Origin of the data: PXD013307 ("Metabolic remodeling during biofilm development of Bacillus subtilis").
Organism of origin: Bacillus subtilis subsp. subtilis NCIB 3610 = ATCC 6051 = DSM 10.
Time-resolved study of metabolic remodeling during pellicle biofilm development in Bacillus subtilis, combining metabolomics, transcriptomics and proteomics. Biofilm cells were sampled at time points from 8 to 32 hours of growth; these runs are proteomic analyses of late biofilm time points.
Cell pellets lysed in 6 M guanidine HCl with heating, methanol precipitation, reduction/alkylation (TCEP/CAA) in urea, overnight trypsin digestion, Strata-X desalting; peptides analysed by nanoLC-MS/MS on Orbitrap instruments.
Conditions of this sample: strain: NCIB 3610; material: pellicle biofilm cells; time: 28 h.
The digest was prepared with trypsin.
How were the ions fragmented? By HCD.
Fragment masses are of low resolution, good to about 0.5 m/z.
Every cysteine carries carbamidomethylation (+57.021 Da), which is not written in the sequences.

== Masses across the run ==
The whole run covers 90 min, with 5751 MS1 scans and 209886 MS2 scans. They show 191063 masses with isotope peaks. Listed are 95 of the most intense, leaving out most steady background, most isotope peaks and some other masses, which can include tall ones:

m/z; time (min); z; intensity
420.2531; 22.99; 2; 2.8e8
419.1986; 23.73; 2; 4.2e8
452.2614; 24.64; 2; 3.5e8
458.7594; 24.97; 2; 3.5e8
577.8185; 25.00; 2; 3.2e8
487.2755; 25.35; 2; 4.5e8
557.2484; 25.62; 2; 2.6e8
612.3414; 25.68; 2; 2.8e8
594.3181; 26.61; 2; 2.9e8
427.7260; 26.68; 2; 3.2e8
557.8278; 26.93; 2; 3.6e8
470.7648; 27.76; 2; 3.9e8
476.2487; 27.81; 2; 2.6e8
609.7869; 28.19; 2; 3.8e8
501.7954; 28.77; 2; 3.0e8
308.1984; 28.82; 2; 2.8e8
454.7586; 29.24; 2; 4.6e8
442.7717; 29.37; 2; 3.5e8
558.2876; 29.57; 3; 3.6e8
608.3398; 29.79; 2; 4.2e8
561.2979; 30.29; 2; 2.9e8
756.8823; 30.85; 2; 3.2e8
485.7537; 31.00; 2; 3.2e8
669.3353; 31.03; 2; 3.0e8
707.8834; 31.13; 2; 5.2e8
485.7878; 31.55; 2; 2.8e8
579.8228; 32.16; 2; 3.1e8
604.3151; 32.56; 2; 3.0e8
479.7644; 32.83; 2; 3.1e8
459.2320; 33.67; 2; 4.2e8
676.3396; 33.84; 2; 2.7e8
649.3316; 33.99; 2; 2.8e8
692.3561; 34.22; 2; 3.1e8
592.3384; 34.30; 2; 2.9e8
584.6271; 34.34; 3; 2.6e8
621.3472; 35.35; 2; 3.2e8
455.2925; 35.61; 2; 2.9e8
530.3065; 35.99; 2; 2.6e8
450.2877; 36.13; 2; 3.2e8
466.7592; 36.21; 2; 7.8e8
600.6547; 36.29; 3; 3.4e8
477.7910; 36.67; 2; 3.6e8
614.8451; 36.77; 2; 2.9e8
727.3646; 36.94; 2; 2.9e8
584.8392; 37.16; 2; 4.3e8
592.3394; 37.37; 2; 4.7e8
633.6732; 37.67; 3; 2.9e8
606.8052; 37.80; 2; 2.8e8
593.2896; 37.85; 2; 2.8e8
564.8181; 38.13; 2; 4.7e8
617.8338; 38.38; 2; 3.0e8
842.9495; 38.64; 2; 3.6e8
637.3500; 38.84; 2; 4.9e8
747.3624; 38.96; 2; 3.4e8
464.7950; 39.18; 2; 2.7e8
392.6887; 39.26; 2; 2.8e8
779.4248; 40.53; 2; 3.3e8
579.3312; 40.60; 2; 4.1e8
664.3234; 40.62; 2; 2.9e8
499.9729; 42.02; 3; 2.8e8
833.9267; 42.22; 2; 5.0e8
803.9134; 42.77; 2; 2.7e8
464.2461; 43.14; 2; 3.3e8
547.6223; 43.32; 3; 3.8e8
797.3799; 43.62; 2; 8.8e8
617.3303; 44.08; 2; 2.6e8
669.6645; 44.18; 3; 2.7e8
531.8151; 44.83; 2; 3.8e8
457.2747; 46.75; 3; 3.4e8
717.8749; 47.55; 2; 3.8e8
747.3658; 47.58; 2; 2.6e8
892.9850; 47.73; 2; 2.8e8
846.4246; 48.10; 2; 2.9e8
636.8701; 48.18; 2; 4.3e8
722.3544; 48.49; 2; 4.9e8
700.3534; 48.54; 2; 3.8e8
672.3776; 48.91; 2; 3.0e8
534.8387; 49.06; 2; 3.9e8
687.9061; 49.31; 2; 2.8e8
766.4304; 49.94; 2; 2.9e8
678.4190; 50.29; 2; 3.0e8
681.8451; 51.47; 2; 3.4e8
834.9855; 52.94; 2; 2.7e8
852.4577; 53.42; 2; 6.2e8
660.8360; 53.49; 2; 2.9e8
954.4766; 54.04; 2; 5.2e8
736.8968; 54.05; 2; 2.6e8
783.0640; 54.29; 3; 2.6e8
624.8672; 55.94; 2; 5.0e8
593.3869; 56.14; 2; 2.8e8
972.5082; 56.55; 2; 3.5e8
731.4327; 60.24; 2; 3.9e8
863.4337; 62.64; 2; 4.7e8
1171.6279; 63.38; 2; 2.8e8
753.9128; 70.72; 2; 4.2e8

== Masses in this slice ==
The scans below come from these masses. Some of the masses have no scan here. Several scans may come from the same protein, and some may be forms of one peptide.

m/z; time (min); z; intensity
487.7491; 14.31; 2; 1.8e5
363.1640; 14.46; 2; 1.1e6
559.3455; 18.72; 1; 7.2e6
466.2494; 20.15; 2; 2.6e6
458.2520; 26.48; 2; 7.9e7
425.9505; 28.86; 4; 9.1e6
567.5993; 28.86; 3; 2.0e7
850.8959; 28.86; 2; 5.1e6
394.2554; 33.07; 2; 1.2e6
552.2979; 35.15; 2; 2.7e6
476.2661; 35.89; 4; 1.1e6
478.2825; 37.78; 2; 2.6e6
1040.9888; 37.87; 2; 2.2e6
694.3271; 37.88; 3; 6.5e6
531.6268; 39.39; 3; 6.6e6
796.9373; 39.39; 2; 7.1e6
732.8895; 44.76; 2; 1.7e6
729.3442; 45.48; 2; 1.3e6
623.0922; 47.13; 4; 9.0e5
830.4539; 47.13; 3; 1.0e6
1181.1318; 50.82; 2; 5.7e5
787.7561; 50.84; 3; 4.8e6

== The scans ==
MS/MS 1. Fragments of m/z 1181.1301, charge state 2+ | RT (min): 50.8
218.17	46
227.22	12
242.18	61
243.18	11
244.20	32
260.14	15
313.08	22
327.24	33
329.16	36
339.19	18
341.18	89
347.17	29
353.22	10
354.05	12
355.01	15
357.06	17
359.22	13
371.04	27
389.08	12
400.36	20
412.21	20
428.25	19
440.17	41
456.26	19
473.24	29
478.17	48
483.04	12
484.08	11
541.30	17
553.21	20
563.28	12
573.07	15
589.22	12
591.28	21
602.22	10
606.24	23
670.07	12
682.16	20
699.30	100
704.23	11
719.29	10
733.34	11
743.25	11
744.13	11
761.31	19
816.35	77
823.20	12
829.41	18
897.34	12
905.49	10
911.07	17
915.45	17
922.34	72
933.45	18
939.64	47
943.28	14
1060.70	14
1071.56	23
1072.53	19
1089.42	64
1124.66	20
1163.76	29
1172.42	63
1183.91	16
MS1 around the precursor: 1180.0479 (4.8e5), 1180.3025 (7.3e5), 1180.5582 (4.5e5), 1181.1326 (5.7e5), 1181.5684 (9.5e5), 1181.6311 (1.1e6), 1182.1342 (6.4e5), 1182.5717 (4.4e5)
Proposed sequence: IAGLEGYGLSISERVPLQMEAK
Estimated confidence: 0.50
Other possibilities: IAGLEGYGLSISERVPIQMEAK (0.50)
The sequence fits with Ile and with Leu.
Source protein: Riboflavin biosynthesis protein RibBA (ribBA, P17620)
Peak labels for the leading candidate: 218.17 (y(2)); 242.18 (b(3)); 327.24 (a(4)); 329.16 (y(3)-18); 347.17 (y(3)); 456.26 (a(5)); 478.17 (y(4)); 541.30 (b(6)); 589.22 (y(5)-17); 606.24 (y(5)); 704.23 (b(7)); 719.29 (y(6)); 733.34 (a(8)); 743.25 (b(8)-18); 761.31 (b(8)); 816.35 (y(7)); 829.41 (y(15)^2); 911.07 (y(16)^2); 915.45 (y(8)); 933.45 (a(10)); 939.64 (y(17)^2); 1060.70 (y(19)^2); 1071.56 (y(9)); 1072.53 (y(9) iso1); 1089.42 (y(20)^2); 1124.66 (y(21)^2); 1172.42 (p-18^2)

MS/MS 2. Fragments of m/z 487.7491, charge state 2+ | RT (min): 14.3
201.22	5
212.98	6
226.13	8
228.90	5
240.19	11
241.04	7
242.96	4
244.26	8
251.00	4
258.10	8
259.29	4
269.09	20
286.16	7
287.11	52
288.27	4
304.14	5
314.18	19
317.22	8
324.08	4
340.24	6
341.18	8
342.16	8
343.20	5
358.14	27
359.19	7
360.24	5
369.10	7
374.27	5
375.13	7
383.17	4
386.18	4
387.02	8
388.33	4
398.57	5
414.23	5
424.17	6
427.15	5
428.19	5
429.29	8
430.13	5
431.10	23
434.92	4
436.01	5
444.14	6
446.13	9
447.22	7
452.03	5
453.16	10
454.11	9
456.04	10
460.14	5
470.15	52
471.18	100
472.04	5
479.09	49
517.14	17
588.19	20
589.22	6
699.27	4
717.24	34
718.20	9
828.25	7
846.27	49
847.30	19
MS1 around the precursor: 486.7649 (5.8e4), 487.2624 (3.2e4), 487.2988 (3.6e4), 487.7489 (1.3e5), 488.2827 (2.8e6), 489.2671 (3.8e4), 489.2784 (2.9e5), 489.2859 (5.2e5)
Proposed sequence: KEEAAEAAR
Estimated confidence: 0.99
Source protein: N-acetyl-alpha-D-glucosaminyl L-malate deacetylase 1 (bshB1, P42981)
Peak labels: 258.10 (b(2)); 317.22 (y(3)); 369.10 (b(3)-18); 387.02 (b(3)); 428.19 (y(4)-18); 446.13 (y(4)); 517.14 (y(5)); 588.19 (y(6)); 589.22 (y(6) iso1); 699.27 (y(7)-18); 717.24 (y(7)); 718.20 (y(7) iso1); 828.25 (y(8)-18); 846.27 (y(8)); 847.30 (y(8) iso1)

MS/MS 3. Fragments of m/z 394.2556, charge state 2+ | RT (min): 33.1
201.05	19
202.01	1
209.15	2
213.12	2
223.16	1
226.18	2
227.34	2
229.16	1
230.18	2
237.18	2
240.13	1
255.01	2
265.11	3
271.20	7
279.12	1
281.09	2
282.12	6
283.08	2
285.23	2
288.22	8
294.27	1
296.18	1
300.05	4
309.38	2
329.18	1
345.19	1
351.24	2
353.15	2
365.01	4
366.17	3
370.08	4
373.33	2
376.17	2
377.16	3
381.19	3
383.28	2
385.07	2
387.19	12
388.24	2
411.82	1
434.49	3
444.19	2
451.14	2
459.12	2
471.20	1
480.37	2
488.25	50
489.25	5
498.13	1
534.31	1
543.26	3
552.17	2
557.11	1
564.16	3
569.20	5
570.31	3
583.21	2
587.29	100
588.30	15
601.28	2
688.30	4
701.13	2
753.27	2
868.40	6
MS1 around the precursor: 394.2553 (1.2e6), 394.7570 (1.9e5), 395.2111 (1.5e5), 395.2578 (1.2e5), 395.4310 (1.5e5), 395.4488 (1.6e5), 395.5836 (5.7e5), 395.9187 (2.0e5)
Proposed sequence: SIVTVIR
Estimated confidence: 0.98
Source protein: N-acetyl-alpha-D-glucosaminyl L-malate deacetylase 1 (bshB1, P42981)
Peak labels: 201.05 (b(2)); 271.20 (y(2)-17); 282.12 (b(3)-18); 288.22 (y(2)); 300.05 (b(3)); 370.08 (y(3)-17); 387.19 (y(3)); 388.24 (y(3) iso1); 488.25 (y(4)); 489.25 (y(4) iso1); 587.29 (y(5)); 588.30 (y(5) iso1)

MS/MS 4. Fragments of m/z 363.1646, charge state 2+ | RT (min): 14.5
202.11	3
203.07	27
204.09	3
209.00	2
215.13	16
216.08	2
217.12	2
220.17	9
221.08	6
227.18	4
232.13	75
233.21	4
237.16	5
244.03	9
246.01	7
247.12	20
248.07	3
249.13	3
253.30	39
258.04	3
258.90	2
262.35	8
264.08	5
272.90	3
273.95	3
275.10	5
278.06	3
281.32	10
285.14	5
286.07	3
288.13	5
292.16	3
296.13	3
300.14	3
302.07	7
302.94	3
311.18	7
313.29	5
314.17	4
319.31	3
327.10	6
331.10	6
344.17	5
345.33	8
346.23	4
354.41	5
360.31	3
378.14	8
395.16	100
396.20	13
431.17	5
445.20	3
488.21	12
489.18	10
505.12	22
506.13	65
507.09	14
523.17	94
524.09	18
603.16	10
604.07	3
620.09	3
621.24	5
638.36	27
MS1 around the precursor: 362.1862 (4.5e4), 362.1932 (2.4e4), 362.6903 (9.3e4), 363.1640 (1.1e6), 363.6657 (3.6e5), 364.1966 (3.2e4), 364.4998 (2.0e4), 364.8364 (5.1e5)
Proposed sequence: none found

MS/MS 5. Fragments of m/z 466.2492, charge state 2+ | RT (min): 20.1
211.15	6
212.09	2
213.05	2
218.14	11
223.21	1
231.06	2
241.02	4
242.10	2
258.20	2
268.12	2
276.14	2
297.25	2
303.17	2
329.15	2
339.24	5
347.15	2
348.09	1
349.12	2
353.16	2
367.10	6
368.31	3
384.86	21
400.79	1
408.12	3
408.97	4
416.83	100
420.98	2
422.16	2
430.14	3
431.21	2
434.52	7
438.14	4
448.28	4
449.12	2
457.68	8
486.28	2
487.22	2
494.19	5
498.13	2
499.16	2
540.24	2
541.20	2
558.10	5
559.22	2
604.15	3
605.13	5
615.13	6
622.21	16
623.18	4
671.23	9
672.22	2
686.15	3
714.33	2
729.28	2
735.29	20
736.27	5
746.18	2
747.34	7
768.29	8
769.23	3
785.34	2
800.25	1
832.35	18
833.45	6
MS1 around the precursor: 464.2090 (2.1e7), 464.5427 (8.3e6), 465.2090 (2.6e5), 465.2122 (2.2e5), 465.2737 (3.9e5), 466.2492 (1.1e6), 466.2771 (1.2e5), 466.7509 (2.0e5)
Proposed sequence: VPLQM(+15.99)EAK
Estimated confidence: 0.50
Other possibilities: VPIQM(+15.99)EAK (0.50)
The sequence fits with Ile and with Leu.
Source protein: Riboflavin biosynthesis protein RibBA (ribBA, P17620)
Peak labels for the leading candidate: 218.14 (y(2)); 416.83 (y(7)^2); 438.14 (b(4)); 494.19 (y(4)); 604.15 (y(5)-18); 605.13 (y(5)-17); 622.21 (y(5)); 623.18 (y(5) iso1); 714.33 (b(6)); 735.29 (y(6)); 736.27 (y(6) iso1); 768.29 (b(7)-17); 769.23 (b(7)-17 iso1); 832.35 (y(7)); 833.45 (y(7) iso1)

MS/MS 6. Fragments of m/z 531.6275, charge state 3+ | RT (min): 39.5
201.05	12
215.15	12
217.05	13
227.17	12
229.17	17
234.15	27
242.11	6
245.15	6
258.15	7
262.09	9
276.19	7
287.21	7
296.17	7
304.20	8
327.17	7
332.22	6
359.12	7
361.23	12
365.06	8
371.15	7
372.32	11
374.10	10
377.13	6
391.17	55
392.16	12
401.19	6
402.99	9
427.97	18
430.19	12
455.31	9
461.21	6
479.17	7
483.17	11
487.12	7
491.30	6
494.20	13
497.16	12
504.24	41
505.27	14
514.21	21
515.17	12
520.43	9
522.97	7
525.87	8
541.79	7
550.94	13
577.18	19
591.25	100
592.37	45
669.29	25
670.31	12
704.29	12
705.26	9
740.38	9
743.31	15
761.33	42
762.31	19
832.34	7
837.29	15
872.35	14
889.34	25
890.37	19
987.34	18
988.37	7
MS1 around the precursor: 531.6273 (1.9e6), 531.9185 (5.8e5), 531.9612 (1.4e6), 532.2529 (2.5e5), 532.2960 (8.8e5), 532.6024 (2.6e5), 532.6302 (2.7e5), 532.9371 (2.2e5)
Proposed sequence: KIAGLEGYGLSISER
Estimated confidence: 0.99
Source protein: Riboflavin biosynthesis protein RibBA (ribBA, P17620)
Peak labels: 242.11 (b(2)); 304.20 (y(2)); 372.32 (y(7)-18^2); 374.10 (y(3)-17); 391.17 (y(3)); 392.16 (y(3) iso1); 455.31 (a(5)); 487.12 (y(4)-17); 491.30 (y(9)^2); 504.24 (y(4)); 505.27 (y(4) iso1); 525.87 (p-18^3); 591.25 (y(5)); 592.37 (y(5) iso1); 669.29 (b(7)); 670.31 (b(7) iso1); 704.29 (y(6)); 743.31 (y(7)-18); 761.33 (y(7)); 762.31 (y(7) iso1); 832.34 (b(8)); 889.34 (b(9))

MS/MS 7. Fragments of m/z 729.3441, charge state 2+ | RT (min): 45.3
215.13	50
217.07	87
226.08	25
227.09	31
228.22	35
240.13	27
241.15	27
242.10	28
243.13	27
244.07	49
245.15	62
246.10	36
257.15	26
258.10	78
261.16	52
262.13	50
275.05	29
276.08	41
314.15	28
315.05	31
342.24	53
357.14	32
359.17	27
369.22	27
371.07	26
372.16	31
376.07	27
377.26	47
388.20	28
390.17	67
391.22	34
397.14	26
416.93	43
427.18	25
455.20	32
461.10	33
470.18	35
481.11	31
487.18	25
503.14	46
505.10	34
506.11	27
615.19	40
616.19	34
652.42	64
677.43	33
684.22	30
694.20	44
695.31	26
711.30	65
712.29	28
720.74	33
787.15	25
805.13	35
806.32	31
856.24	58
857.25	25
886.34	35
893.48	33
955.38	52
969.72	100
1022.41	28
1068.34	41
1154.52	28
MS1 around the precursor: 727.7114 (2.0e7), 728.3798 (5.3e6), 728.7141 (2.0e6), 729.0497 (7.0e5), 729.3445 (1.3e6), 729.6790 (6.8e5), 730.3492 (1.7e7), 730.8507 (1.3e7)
Proposed sequence: MLMLDHDVLGGEQ
Estimated confidence: 0.99
Source protein: N-acetyl-alpha-D-glucosaminyl L-malate deacetylase 1 (bshB1, P42981)
Peak labels: 217.07 (a(2)); 227.09 (b(2)-18); 245.15 (b(2)); 276.08 (y(2)); 376.07 (b(3)); 390.17 (y(4)); 503.14 (y(5)); 856.24 (b(7)); 857.25 (b(7) iso1); 955.38 (b(8)); 1068.34 (b(9)); 1154.52 (a(11))

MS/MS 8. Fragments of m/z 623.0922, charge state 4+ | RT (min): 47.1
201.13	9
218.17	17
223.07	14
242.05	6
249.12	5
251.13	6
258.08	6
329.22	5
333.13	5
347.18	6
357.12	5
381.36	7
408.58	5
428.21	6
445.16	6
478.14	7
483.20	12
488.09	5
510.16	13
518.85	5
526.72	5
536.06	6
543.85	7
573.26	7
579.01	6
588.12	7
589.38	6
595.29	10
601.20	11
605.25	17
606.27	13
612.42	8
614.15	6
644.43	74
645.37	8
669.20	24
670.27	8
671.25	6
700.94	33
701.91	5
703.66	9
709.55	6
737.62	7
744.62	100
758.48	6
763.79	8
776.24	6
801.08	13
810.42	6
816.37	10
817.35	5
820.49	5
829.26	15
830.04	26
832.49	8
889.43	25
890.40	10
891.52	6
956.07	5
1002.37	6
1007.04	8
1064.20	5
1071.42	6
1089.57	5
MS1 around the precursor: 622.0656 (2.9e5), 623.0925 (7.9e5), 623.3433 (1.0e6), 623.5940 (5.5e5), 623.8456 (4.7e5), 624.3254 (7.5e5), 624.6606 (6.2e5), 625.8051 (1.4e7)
Proposed sequence: KIAGLEGYGLSISERVPLQMEAK
Estimated confidence: 0.50
Other possibilities: KIAGLEGYGLSISERVPIQMEAK (0.50)
The sequence fits with Ile and with Leu.
Source protein: Riboflavin biosynthesis protein RibBA (ribBA, P17620)
Peak labels for the leading candidate: 201.13 (y(2)-17); 218.17 (y(2)); 329.22 (y(3)-18); 347.18 (y(3)); 478.14 (y(4)); 483.20 (b(5)); 595.29 (b(6)-17); 612.42 (b(6)); 644.43 (y(11)^2); 669.20 (b(7)); 670.27 (b(7) iso1); 700.94 (y(12)^2); 744.62 (y(13)^2); 801.08 (y(14)^2); 816.37 (y(7)); 817.35 (y(7) iso1); 829.26 (y(15)^2 or b(16)-17^2); 832.49 (b(8)); 889.43 (b(9)); 890.40 (b(9) iso1); 1089.57 (b(11))

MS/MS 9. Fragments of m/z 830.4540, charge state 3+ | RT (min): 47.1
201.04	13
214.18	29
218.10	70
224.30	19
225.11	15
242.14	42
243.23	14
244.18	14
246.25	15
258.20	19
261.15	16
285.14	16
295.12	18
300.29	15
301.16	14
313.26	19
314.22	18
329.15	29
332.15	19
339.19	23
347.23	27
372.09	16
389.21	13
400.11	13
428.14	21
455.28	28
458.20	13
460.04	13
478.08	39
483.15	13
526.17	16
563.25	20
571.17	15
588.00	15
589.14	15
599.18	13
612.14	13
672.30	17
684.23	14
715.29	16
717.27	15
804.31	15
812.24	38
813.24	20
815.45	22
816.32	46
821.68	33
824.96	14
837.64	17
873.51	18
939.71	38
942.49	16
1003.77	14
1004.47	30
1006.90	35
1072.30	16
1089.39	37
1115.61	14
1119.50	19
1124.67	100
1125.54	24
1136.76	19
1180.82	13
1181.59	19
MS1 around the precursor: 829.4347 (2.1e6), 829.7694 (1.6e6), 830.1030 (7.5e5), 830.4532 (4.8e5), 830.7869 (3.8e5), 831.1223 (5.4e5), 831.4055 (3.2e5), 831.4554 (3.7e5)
Proposed sequence: KIAGLEGYGLSISERVPLQMEAK
Estimated confidence: 0.50
Other possibilities: KIAGLEGYGLSISERVPIQMEAK (0.50)
The sequence fits with Ile and with Leu.
Source protein: Riboflavin biosynthesis protein RibBA (ribBA, P17620)
Peak labels for the leading candidate: 201.04 (y(2)-17); 214.18 (a(2)); 218.10 (y(2)); 242.14 (b(2)); 285.14 (a(3)); 295.12 (b(3)-18); 313.26 (b(3)); 329.15 (y(3)-18); 347.23 (y(3)); 458.20 (y(8)^2); 478.08 (y(4)); 483.15 (b(5)); 612.14 (b(6)); 715.29 (b(20)^3); 815.45 (b(8)-17); 816.32 (y(7)); 837.64 (b(16)^2); 939.71 (y(17)^2); 942.49 (b(18)^2); 1004.47 (y(18)^2); 1006.90 (b(19)^2); 1072.30 (b(20)^2); 1089.39 (y(20)^2 or b(11)); 1124.67 (y(21)^2); 1136.76 (b(21)^2); 1181.59 (y(22)^2)

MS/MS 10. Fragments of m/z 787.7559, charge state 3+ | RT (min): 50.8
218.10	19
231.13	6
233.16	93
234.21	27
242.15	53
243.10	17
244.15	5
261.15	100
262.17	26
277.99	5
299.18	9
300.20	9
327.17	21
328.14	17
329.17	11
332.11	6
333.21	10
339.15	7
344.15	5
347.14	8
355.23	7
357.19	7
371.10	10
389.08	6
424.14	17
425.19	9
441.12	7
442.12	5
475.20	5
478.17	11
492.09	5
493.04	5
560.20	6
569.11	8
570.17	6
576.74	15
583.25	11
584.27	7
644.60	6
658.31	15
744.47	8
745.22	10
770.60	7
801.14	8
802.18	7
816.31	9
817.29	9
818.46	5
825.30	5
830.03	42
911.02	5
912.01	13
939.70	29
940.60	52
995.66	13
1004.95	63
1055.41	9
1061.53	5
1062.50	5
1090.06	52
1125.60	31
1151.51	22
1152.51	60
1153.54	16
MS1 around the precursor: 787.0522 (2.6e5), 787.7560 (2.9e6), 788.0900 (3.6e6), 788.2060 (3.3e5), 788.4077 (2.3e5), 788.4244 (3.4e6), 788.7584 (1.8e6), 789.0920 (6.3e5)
Proposed sequence: IAGLEGYGLSISERVPLQMEAK
Estimated confidence: 0.45
Other possibilities: IAGLEGYGLSISERVPIQMEAK (0.45)
The sequence fits with Ile and with Leu.
Source protein: Riboflavin biosynthesis protein RibBA (ribBA, P17620)
Peak labels for the leading candidate: 218.10 (y(2)); 242.15 (b(3)); 327.17 (a(4)); 347.14 (y(3)); 355.23 (b(4)); 478.17 (y(4)); 644.60 (y(11)^2); 801.14 (y(14)^2); 816.31 (y(7)); 911.02 (y(16)^2); 939.70 (y(17)^2)

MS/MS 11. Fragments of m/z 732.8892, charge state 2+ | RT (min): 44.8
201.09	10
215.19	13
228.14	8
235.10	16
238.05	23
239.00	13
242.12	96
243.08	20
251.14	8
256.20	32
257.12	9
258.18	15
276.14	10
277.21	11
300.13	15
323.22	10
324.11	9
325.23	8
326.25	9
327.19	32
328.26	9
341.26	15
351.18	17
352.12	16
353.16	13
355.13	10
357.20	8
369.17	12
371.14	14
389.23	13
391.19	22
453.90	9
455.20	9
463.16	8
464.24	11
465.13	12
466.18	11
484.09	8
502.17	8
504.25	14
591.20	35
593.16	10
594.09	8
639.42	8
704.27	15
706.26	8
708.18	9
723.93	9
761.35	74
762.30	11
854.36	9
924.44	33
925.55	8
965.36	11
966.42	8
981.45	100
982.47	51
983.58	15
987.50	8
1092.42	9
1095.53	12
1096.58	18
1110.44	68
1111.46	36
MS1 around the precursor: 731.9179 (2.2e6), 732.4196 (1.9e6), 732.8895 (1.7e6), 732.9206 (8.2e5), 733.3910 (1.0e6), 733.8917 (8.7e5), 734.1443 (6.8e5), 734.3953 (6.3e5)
Against scan 6, the neutral mass is about 128.10 Da lighter. Shared peaks include that scan's y(3), y(4), y(5) and y(7).
Proposed sequence: IAGLEGYGLSISER
Estimated confidence: 0.99
Source protein: Riboflavin biosynthesis protein RibBA (ribBA, P17620)
Peak labels: 242.12 (b(3)); 327.19 (a(4)); 355.13 (b(4)); 391.19 (y(3)); 484.09 (b(5)); 504.25 (y(4)); 591.20 (y(5)); 704.27 (b(7) or y(6)); 723.93 (p-18^2); 761.35 (y(7)); 762.30 (y(7) iso1); 924.44 (y(8)); 925.55 (y(8) iso1); 981.45 (y(9)); 982.47 (y(9) iso1); 1110.44 (y(10)); 1111.46 (y(10) iso1)

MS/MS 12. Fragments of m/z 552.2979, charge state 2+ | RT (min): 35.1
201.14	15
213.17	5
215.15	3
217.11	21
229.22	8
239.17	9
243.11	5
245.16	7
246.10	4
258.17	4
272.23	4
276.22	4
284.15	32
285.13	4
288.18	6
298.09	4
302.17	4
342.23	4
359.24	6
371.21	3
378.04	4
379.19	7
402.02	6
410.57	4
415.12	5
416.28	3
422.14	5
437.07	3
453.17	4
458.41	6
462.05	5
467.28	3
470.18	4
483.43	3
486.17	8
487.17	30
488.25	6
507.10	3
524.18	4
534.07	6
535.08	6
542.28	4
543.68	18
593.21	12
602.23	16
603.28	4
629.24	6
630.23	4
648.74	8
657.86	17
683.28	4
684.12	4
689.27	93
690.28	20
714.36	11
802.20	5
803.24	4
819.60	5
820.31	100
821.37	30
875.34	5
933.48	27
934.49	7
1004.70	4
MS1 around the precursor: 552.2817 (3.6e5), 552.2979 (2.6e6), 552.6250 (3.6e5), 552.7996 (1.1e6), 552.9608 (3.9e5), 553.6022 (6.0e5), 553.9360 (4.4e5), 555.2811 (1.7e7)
Proposed sequence: GLIMSDQAIR
Estimated confidence: 0.99
Source protein: N-acetyl-alpha-D-glucosaminyl L-malate deacetylase 1 (bshB1, P42981)
Peak labels: 284.15 (b(3)); 288.18 (y(2)); 342.23 (y(3)-17); 359.24 (y(3)); 415.12 (b(4)); 470.18 (y(4)-17); 487.17 (y(4)); 488.25 (y(4) iso1); 602.23 (y(5)); 603.28 (y(5) iso1); 689.27 (y(6)); 690.28 (y(6) iso1); 820.31 (y(7)); 821.37 (y(7) iso1); 933.48 (y(8)); 934.49 (y(8) iso1)

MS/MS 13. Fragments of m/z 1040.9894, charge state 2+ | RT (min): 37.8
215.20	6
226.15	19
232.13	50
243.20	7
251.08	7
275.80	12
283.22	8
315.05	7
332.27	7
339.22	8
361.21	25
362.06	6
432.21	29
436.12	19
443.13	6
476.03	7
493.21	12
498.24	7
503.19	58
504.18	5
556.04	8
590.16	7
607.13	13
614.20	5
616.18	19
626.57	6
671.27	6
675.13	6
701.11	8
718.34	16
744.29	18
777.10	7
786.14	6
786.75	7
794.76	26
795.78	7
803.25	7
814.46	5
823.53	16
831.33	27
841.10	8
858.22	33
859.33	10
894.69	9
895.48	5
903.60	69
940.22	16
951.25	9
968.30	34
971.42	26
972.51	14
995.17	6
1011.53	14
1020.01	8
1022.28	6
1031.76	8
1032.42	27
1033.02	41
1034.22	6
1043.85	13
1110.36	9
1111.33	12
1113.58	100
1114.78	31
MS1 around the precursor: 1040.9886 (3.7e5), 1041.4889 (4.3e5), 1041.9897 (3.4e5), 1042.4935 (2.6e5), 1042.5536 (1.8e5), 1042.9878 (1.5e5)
Proposed sequence: CDCGPQLHAALNQIAAEGR
Estimated confidence: 0.99
Source protein: Riboflavin biosynthesis protein RibBA (ribBA, P17620)
Peak labels: 232.13 (y(2)); 361.21 (y(3)); 362.06 (y(3) iso1); 432.21 (y(4)); 436.12 (b(3)); 476.03 (b(4)-17); 493.21 (b(4)); 503.19 (y(5)); 504.18 (y(5) iso1); 590.16 (b(5)); 616.18 (y(6)); 701.11 (b(6)-17); 718.34 (b(6)); 744.29 (y(7)); 803.25 (a(7)); 823.53 (y(16)^2); 831.33 (b(7)); 903.60 (y(17)^2); 951.25 (b(8)-17); 968.30 (b(8)); 971.42 (y(9)); 972.51 (y(9) iso1); 1022.28 (b(9)-17); 1110.36 (b(10)); 1113.58 (y(11)); 1114.78 (y(11) iso1)

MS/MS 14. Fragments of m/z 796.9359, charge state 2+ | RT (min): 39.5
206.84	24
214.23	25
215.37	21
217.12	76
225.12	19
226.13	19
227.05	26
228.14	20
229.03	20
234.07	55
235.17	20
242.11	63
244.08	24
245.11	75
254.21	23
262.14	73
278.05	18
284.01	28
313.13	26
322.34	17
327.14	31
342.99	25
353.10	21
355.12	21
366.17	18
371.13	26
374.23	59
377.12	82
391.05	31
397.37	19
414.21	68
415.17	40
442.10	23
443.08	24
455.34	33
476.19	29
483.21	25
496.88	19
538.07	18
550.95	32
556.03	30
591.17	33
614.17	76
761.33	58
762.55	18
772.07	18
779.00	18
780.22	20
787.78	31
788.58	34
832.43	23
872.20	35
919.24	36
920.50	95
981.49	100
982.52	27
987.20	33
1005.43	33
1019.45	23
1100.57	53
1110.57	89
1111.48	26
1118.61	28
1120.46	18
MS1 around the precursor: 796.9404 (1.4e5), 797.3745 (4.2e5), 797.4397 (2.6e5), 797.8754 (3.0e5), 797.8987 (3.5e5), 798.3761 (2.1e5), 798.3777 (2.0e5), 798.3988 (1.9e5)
Same neutral mass as scan 6, at another charge and at about the same time. Shared peaks include that scan's b(2), b(8), y(3), y(5) and y(7).
Proposed sequence: KIAGLEGYGLSISER
Estimated confidence: 0.98
Source protein: Riboflavin biosynthesis protein RibBA (ribBA, P17620)
Peak labels: 214.23 (a(2)); 225.12 (b(2)-17); 242.11 (b(2)); 313.13 (b(3)); 353.10 (b(4)-17); 391.05 (y(3)); 483.21 (b(5)); 556.03 (y(10)^2); 591.17 (y(5)); 761.33 (y(7)); 787.78 (p-18^2); 832.43 (b(8)); 981.49 (y(9)); 982.52 (y(9) iso1); 1110.57 (y(10)); 1111.48 (y(10) iso1)

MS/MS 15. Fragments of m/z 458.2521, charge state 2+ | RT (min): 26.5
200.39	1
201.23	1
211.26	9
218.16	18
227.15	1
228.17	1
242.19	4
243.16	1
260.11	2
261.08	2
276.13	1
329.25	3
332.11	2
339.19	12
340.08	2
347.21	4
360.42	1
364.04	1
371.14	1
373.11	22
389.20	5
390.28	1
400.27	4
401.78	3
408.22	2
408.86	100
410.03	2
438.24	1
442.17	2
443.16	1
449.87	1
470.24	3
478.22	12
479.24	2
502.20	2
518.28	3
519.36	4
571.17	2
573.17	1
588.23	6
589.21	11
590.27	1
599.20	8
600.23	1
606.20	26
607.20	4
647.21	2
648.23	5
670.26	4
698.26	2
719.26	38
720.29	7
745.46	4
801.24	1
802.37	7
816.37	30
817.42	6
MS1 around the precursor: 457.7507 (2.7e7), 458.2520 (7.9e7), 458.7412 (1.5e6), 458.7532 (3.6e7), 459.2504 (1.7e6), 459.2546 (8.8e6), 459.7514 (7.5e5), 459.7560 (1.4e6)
Proposed sequence: VPLQMEAK
Estimated confidence: 0.50
Other possibilities: VPIQMEAK (0.50)
The sequence fits with Ile and with Leu.
Source protein: Riboflavin biosynthesis protein RibBA (ribBA, P17620)
Peak labels for the leading candidate: 218.16 (y(2)); 329.25 (y(3)-18); 347.21 (y(3)); 408.86 (y(7)^2); 478.22 (y(4)); 479.24 (y(4) iso1); 588.23 (y(5)-18); 589.21 (y(5)-17); 590.27 (y(5)-17 iso1); 606.20 (y(5)); 607.20 (y(5) iso1); 670.26 (a(6)); 719.26 (y(6)); 720.29 (y(6) iso1); 816.37 (y(7)); 817.42 (y(7) iso1)

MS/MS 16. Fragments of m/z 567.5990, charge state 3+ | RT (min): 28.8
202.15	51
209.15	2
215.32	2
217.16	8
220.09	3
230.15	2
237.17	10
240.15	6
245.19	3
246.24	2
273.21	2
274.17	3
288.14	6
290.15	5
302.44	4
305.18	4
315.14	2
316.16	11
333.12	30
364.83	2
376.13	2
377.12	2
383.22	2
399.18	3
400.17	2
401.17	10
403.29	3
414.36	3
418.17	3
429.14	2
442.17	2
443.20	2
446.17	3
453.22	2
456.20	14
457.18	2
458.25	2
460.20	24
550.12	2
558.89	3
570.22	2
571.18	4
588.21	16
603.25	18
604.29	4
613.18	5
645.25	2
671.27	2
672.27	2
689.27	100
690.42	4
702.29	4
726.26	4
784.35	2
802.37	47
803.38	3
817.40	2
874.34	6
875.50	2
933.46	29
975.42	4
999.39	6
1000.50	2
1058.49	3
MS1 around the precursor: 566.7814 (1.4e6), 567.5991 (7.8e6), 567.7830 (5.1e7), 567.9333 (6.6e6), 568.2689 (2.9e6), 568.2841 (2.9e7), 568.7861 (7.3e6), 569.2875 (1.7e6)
Proposed sequence: VHSECLTGDVFGSHR
Estimated confidence: 0.99
Source protein: Riboflavin biosynthesis protein RibBA (ribBA, P17620)
Peak labels: 237.17 (b(2)); 399.18 (y(3)); 401.17 (y(7)-17^2); 414.36 (b(7)^2); 456.20 (y(4)); 457.18 (y(4) iso1); 460.20 (y(12)^3); 603.25 (y(5)); 604.29 (y(5) iso1); 613.18 (b(5)); 689.27 (y(12)^2); 702.29 (y(6)); 726.26 (b(6)); 817.40 (y(7)); 874.34 (y(8)); 875.50 (y(8) iso1); 975.42 (y(9)); 999.39 (b(9)); 1000.50 (b(9) iso1)

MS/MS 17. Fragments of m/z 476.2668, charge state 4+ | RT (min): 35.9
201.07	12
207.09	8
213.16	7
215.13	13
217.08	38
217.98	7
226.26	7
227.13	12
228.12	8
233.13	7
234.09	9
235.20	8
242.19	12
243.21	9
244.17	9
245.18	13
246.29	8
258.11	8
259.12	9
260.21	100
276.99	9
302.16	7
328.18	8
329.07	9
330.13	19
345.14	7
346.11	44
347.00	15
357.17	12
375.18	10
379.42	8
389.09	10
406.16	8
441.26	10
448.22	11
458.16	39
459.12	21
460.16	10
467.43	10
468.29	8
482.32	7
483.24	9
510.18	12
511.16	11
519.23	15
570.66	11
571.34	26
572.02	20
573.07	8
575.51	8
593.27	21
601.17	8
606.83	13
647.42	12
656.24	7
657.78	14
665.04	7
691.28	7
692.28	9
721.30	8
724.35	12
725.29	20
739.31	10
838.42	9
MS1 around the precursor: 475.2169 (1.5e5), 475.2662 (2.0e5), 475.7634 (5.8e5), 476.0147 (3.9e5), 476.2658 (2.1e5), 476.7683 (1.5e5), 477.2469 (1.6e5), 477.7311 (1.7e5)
Proposed sequence: unassigned

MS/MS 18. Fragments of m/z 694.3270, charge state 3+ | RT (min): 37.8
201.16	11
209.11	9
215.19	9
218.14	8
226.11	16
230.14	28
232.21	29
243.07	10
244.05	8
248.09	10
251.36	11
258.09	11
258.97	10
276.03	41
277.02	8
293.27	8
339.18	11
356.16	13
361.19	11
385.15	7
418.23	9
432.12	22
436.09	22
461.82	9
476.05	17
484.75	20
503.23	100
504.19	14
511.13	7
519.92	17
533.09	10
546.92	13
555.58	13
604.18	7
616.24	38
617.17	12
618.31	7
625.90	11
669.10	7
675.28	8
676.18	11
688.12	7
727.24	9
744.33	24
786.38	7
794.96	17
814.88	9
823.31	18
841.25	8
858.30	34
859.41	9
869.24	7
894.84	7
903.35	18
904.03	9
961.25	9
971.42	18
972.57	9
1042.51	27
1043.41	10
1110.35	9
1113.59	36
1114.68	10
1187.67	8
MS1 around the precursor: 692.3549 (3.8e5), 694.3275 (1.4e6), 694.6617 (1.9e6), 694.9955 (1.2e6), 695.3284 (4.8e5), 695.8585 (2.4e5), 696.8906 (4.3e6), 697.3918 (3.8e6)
Same neutral mass as scan 13, in a different charge state and at about the same time. Recurring here: scan 13's y(4), y(5), y(6), y(7), y(9), y(11), y(16)^2 and y(17)^2.
Proposed sequence: CDCGPQLHAALNQIAAEGR
Estimated confidence: 0.99
Source protein: Riboflavin biosynthesis protein RibBA (ribBA, P17620)
Peak labels: 232.21 (y(2)); 248.09 (a(2)); 258.09 (b(2)-18); 276.03 (b(2)); 361.19 (y(3)); 432.12 (y(4)); 436.09 (b(3)); 484.75 (b(8)^2); 503.23 (y(5)); 504.19 (y(5) iso1); 511.13 (b(9)-18^2); 546.92 (b(10)-18^2); 555.58 (b(10)^2); 616.24 (y(6)); 617.17 (y(6) iso1); 625.90 (y(12)^2); 669.10 (b(12)^2); 744.33 (y(7)); 794.96 (y(15)^2); 823.31 (y(16)^2); 858.30 (y(8)); 859.41 (y(8) iso1); 903.35 (y(17)^2); 961.25 (y(18)^2); 971.42 (y(9)); 972.57 (y(9) iso1); 1042.51 (y(10)); 1043.41 (y(10) iso1); 1110.35 (b(10)); 1113.59 (y(11)); 1114.68 (y(11) iso1)

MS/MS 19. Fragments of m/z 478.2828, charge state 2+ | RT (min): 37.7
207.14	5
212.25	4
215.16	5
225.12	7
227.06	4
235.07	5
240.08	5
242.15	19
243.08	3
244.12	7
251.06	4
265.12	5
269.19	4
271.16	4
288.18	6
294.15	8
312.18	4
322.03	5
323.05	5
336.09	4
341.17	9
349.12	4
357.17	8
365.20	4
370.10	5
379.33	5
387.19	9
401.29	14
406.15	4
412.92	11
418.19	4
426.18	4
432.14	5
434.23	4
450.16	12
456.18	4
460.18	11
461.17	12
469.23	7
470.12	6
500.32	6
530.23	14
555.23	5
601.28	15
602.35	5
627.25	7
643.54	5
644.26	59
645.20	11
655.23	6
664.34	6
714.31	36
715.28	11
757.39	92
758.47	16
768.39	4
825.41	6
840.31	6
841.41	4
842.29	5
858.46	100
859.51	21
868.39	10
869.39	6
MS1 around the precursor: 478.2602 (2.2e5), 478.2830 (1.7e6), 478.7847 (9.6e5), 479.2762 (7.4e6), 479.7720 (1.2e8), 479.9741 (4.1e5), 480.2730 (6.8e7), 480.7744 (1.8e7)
Proposed sequence: IQLTLPDR
Estimated confidence: 0.80
Source protein: N-acetyl-alpha-D-glucosaminyl L-malate deacetylase 1 (bshB1, P42981), if the peptide is right
Peak labels: 225.12 (b(2)-17); 242.15 (b(2)); 387.19 (y(3)); 412.92 (y(7)-18^2); 456.18 (b(4)); 500.32 (y(4)); 601.28 (y(5)); 602.35 (y(5) iso1); 714.31 (y(6)); 715.28 (y(6) iso1); 825.41 (y(7)-17)

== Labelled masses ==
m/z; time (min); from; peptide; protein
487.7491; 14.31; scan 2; KEEAAEAAR; bshB1
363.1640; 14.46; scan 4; unlabelled; -
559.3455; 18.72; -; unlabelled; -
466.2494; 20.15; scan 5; VPLQM(+15.99)EAK (I or L uncertain); ribBA
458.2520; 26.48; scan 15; VPLQMEAK (I or L uncertain); ribBA
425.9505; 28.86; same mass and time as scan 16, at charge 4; VHSECLTGDVFGSHR; ribBA
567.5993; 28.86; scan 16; VHSECLTGDVFGSHR; ribBA
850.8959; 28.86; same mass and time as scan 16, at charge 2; VHSECLTGDVFGSHR; ribBA
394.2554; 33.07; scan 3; SIVTVIR; bshB1
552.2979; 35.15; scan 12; GLIMSDQAIR; bshB1
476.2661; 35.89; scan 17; unlabelled; -
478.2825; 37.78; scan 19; IQLTLPDR (uncertain); bshB1, if the peptide is right
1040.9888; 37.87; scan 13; CDCGPQLHAALNQIAAEGR; ribBA
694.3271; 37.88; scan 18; CDCGPQLHAALNQIAAEGR; ribBA
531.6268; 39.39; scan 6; KIAGLEGYGLSISER; ribBA
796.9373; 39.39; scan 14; KIAGLEGYGLSISER; ribBA
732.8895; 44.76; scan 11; IAGLEGYGLSISER; ribBA
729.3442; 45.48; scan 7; MLMLDHDVLGGEQ; bshB1
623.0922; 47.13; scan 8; KIAGLEGYGLSISERVPLQMEAK (I or L uncertain); ribBA
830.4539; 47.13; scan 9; KIAGLEGYGLSISERVPLQMEAK (I or L uncertain); ribBA
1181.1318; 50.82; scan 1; IAGLEGYGLSISERVPLQMEAK (I or L uncertain); ribBA
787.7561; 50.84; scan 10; IAGLEGYGLSISERVPLQMEAK (I or L uncertain); ribBA

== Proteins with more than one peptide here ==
- Scans 1, 5, 6, 8, 9, 10, 11, 13, 14, 15, 16 and 18: 7 peptides of Riboflavin biosynthesis protein RibBA (ribBA, P17620). These scans cover residues 252-285 and 356-378 of its 398 residues.
- Scans 2, 3, 7 and 12: 4 peptides of N-acetyl-alpha-D-glucosaminyl L-malate deacetylase 1 (bshB1, P42981). These scans cover residues 54-62, 78-94 and 224-236 of its 236 residues. Scan 19 may belong here too.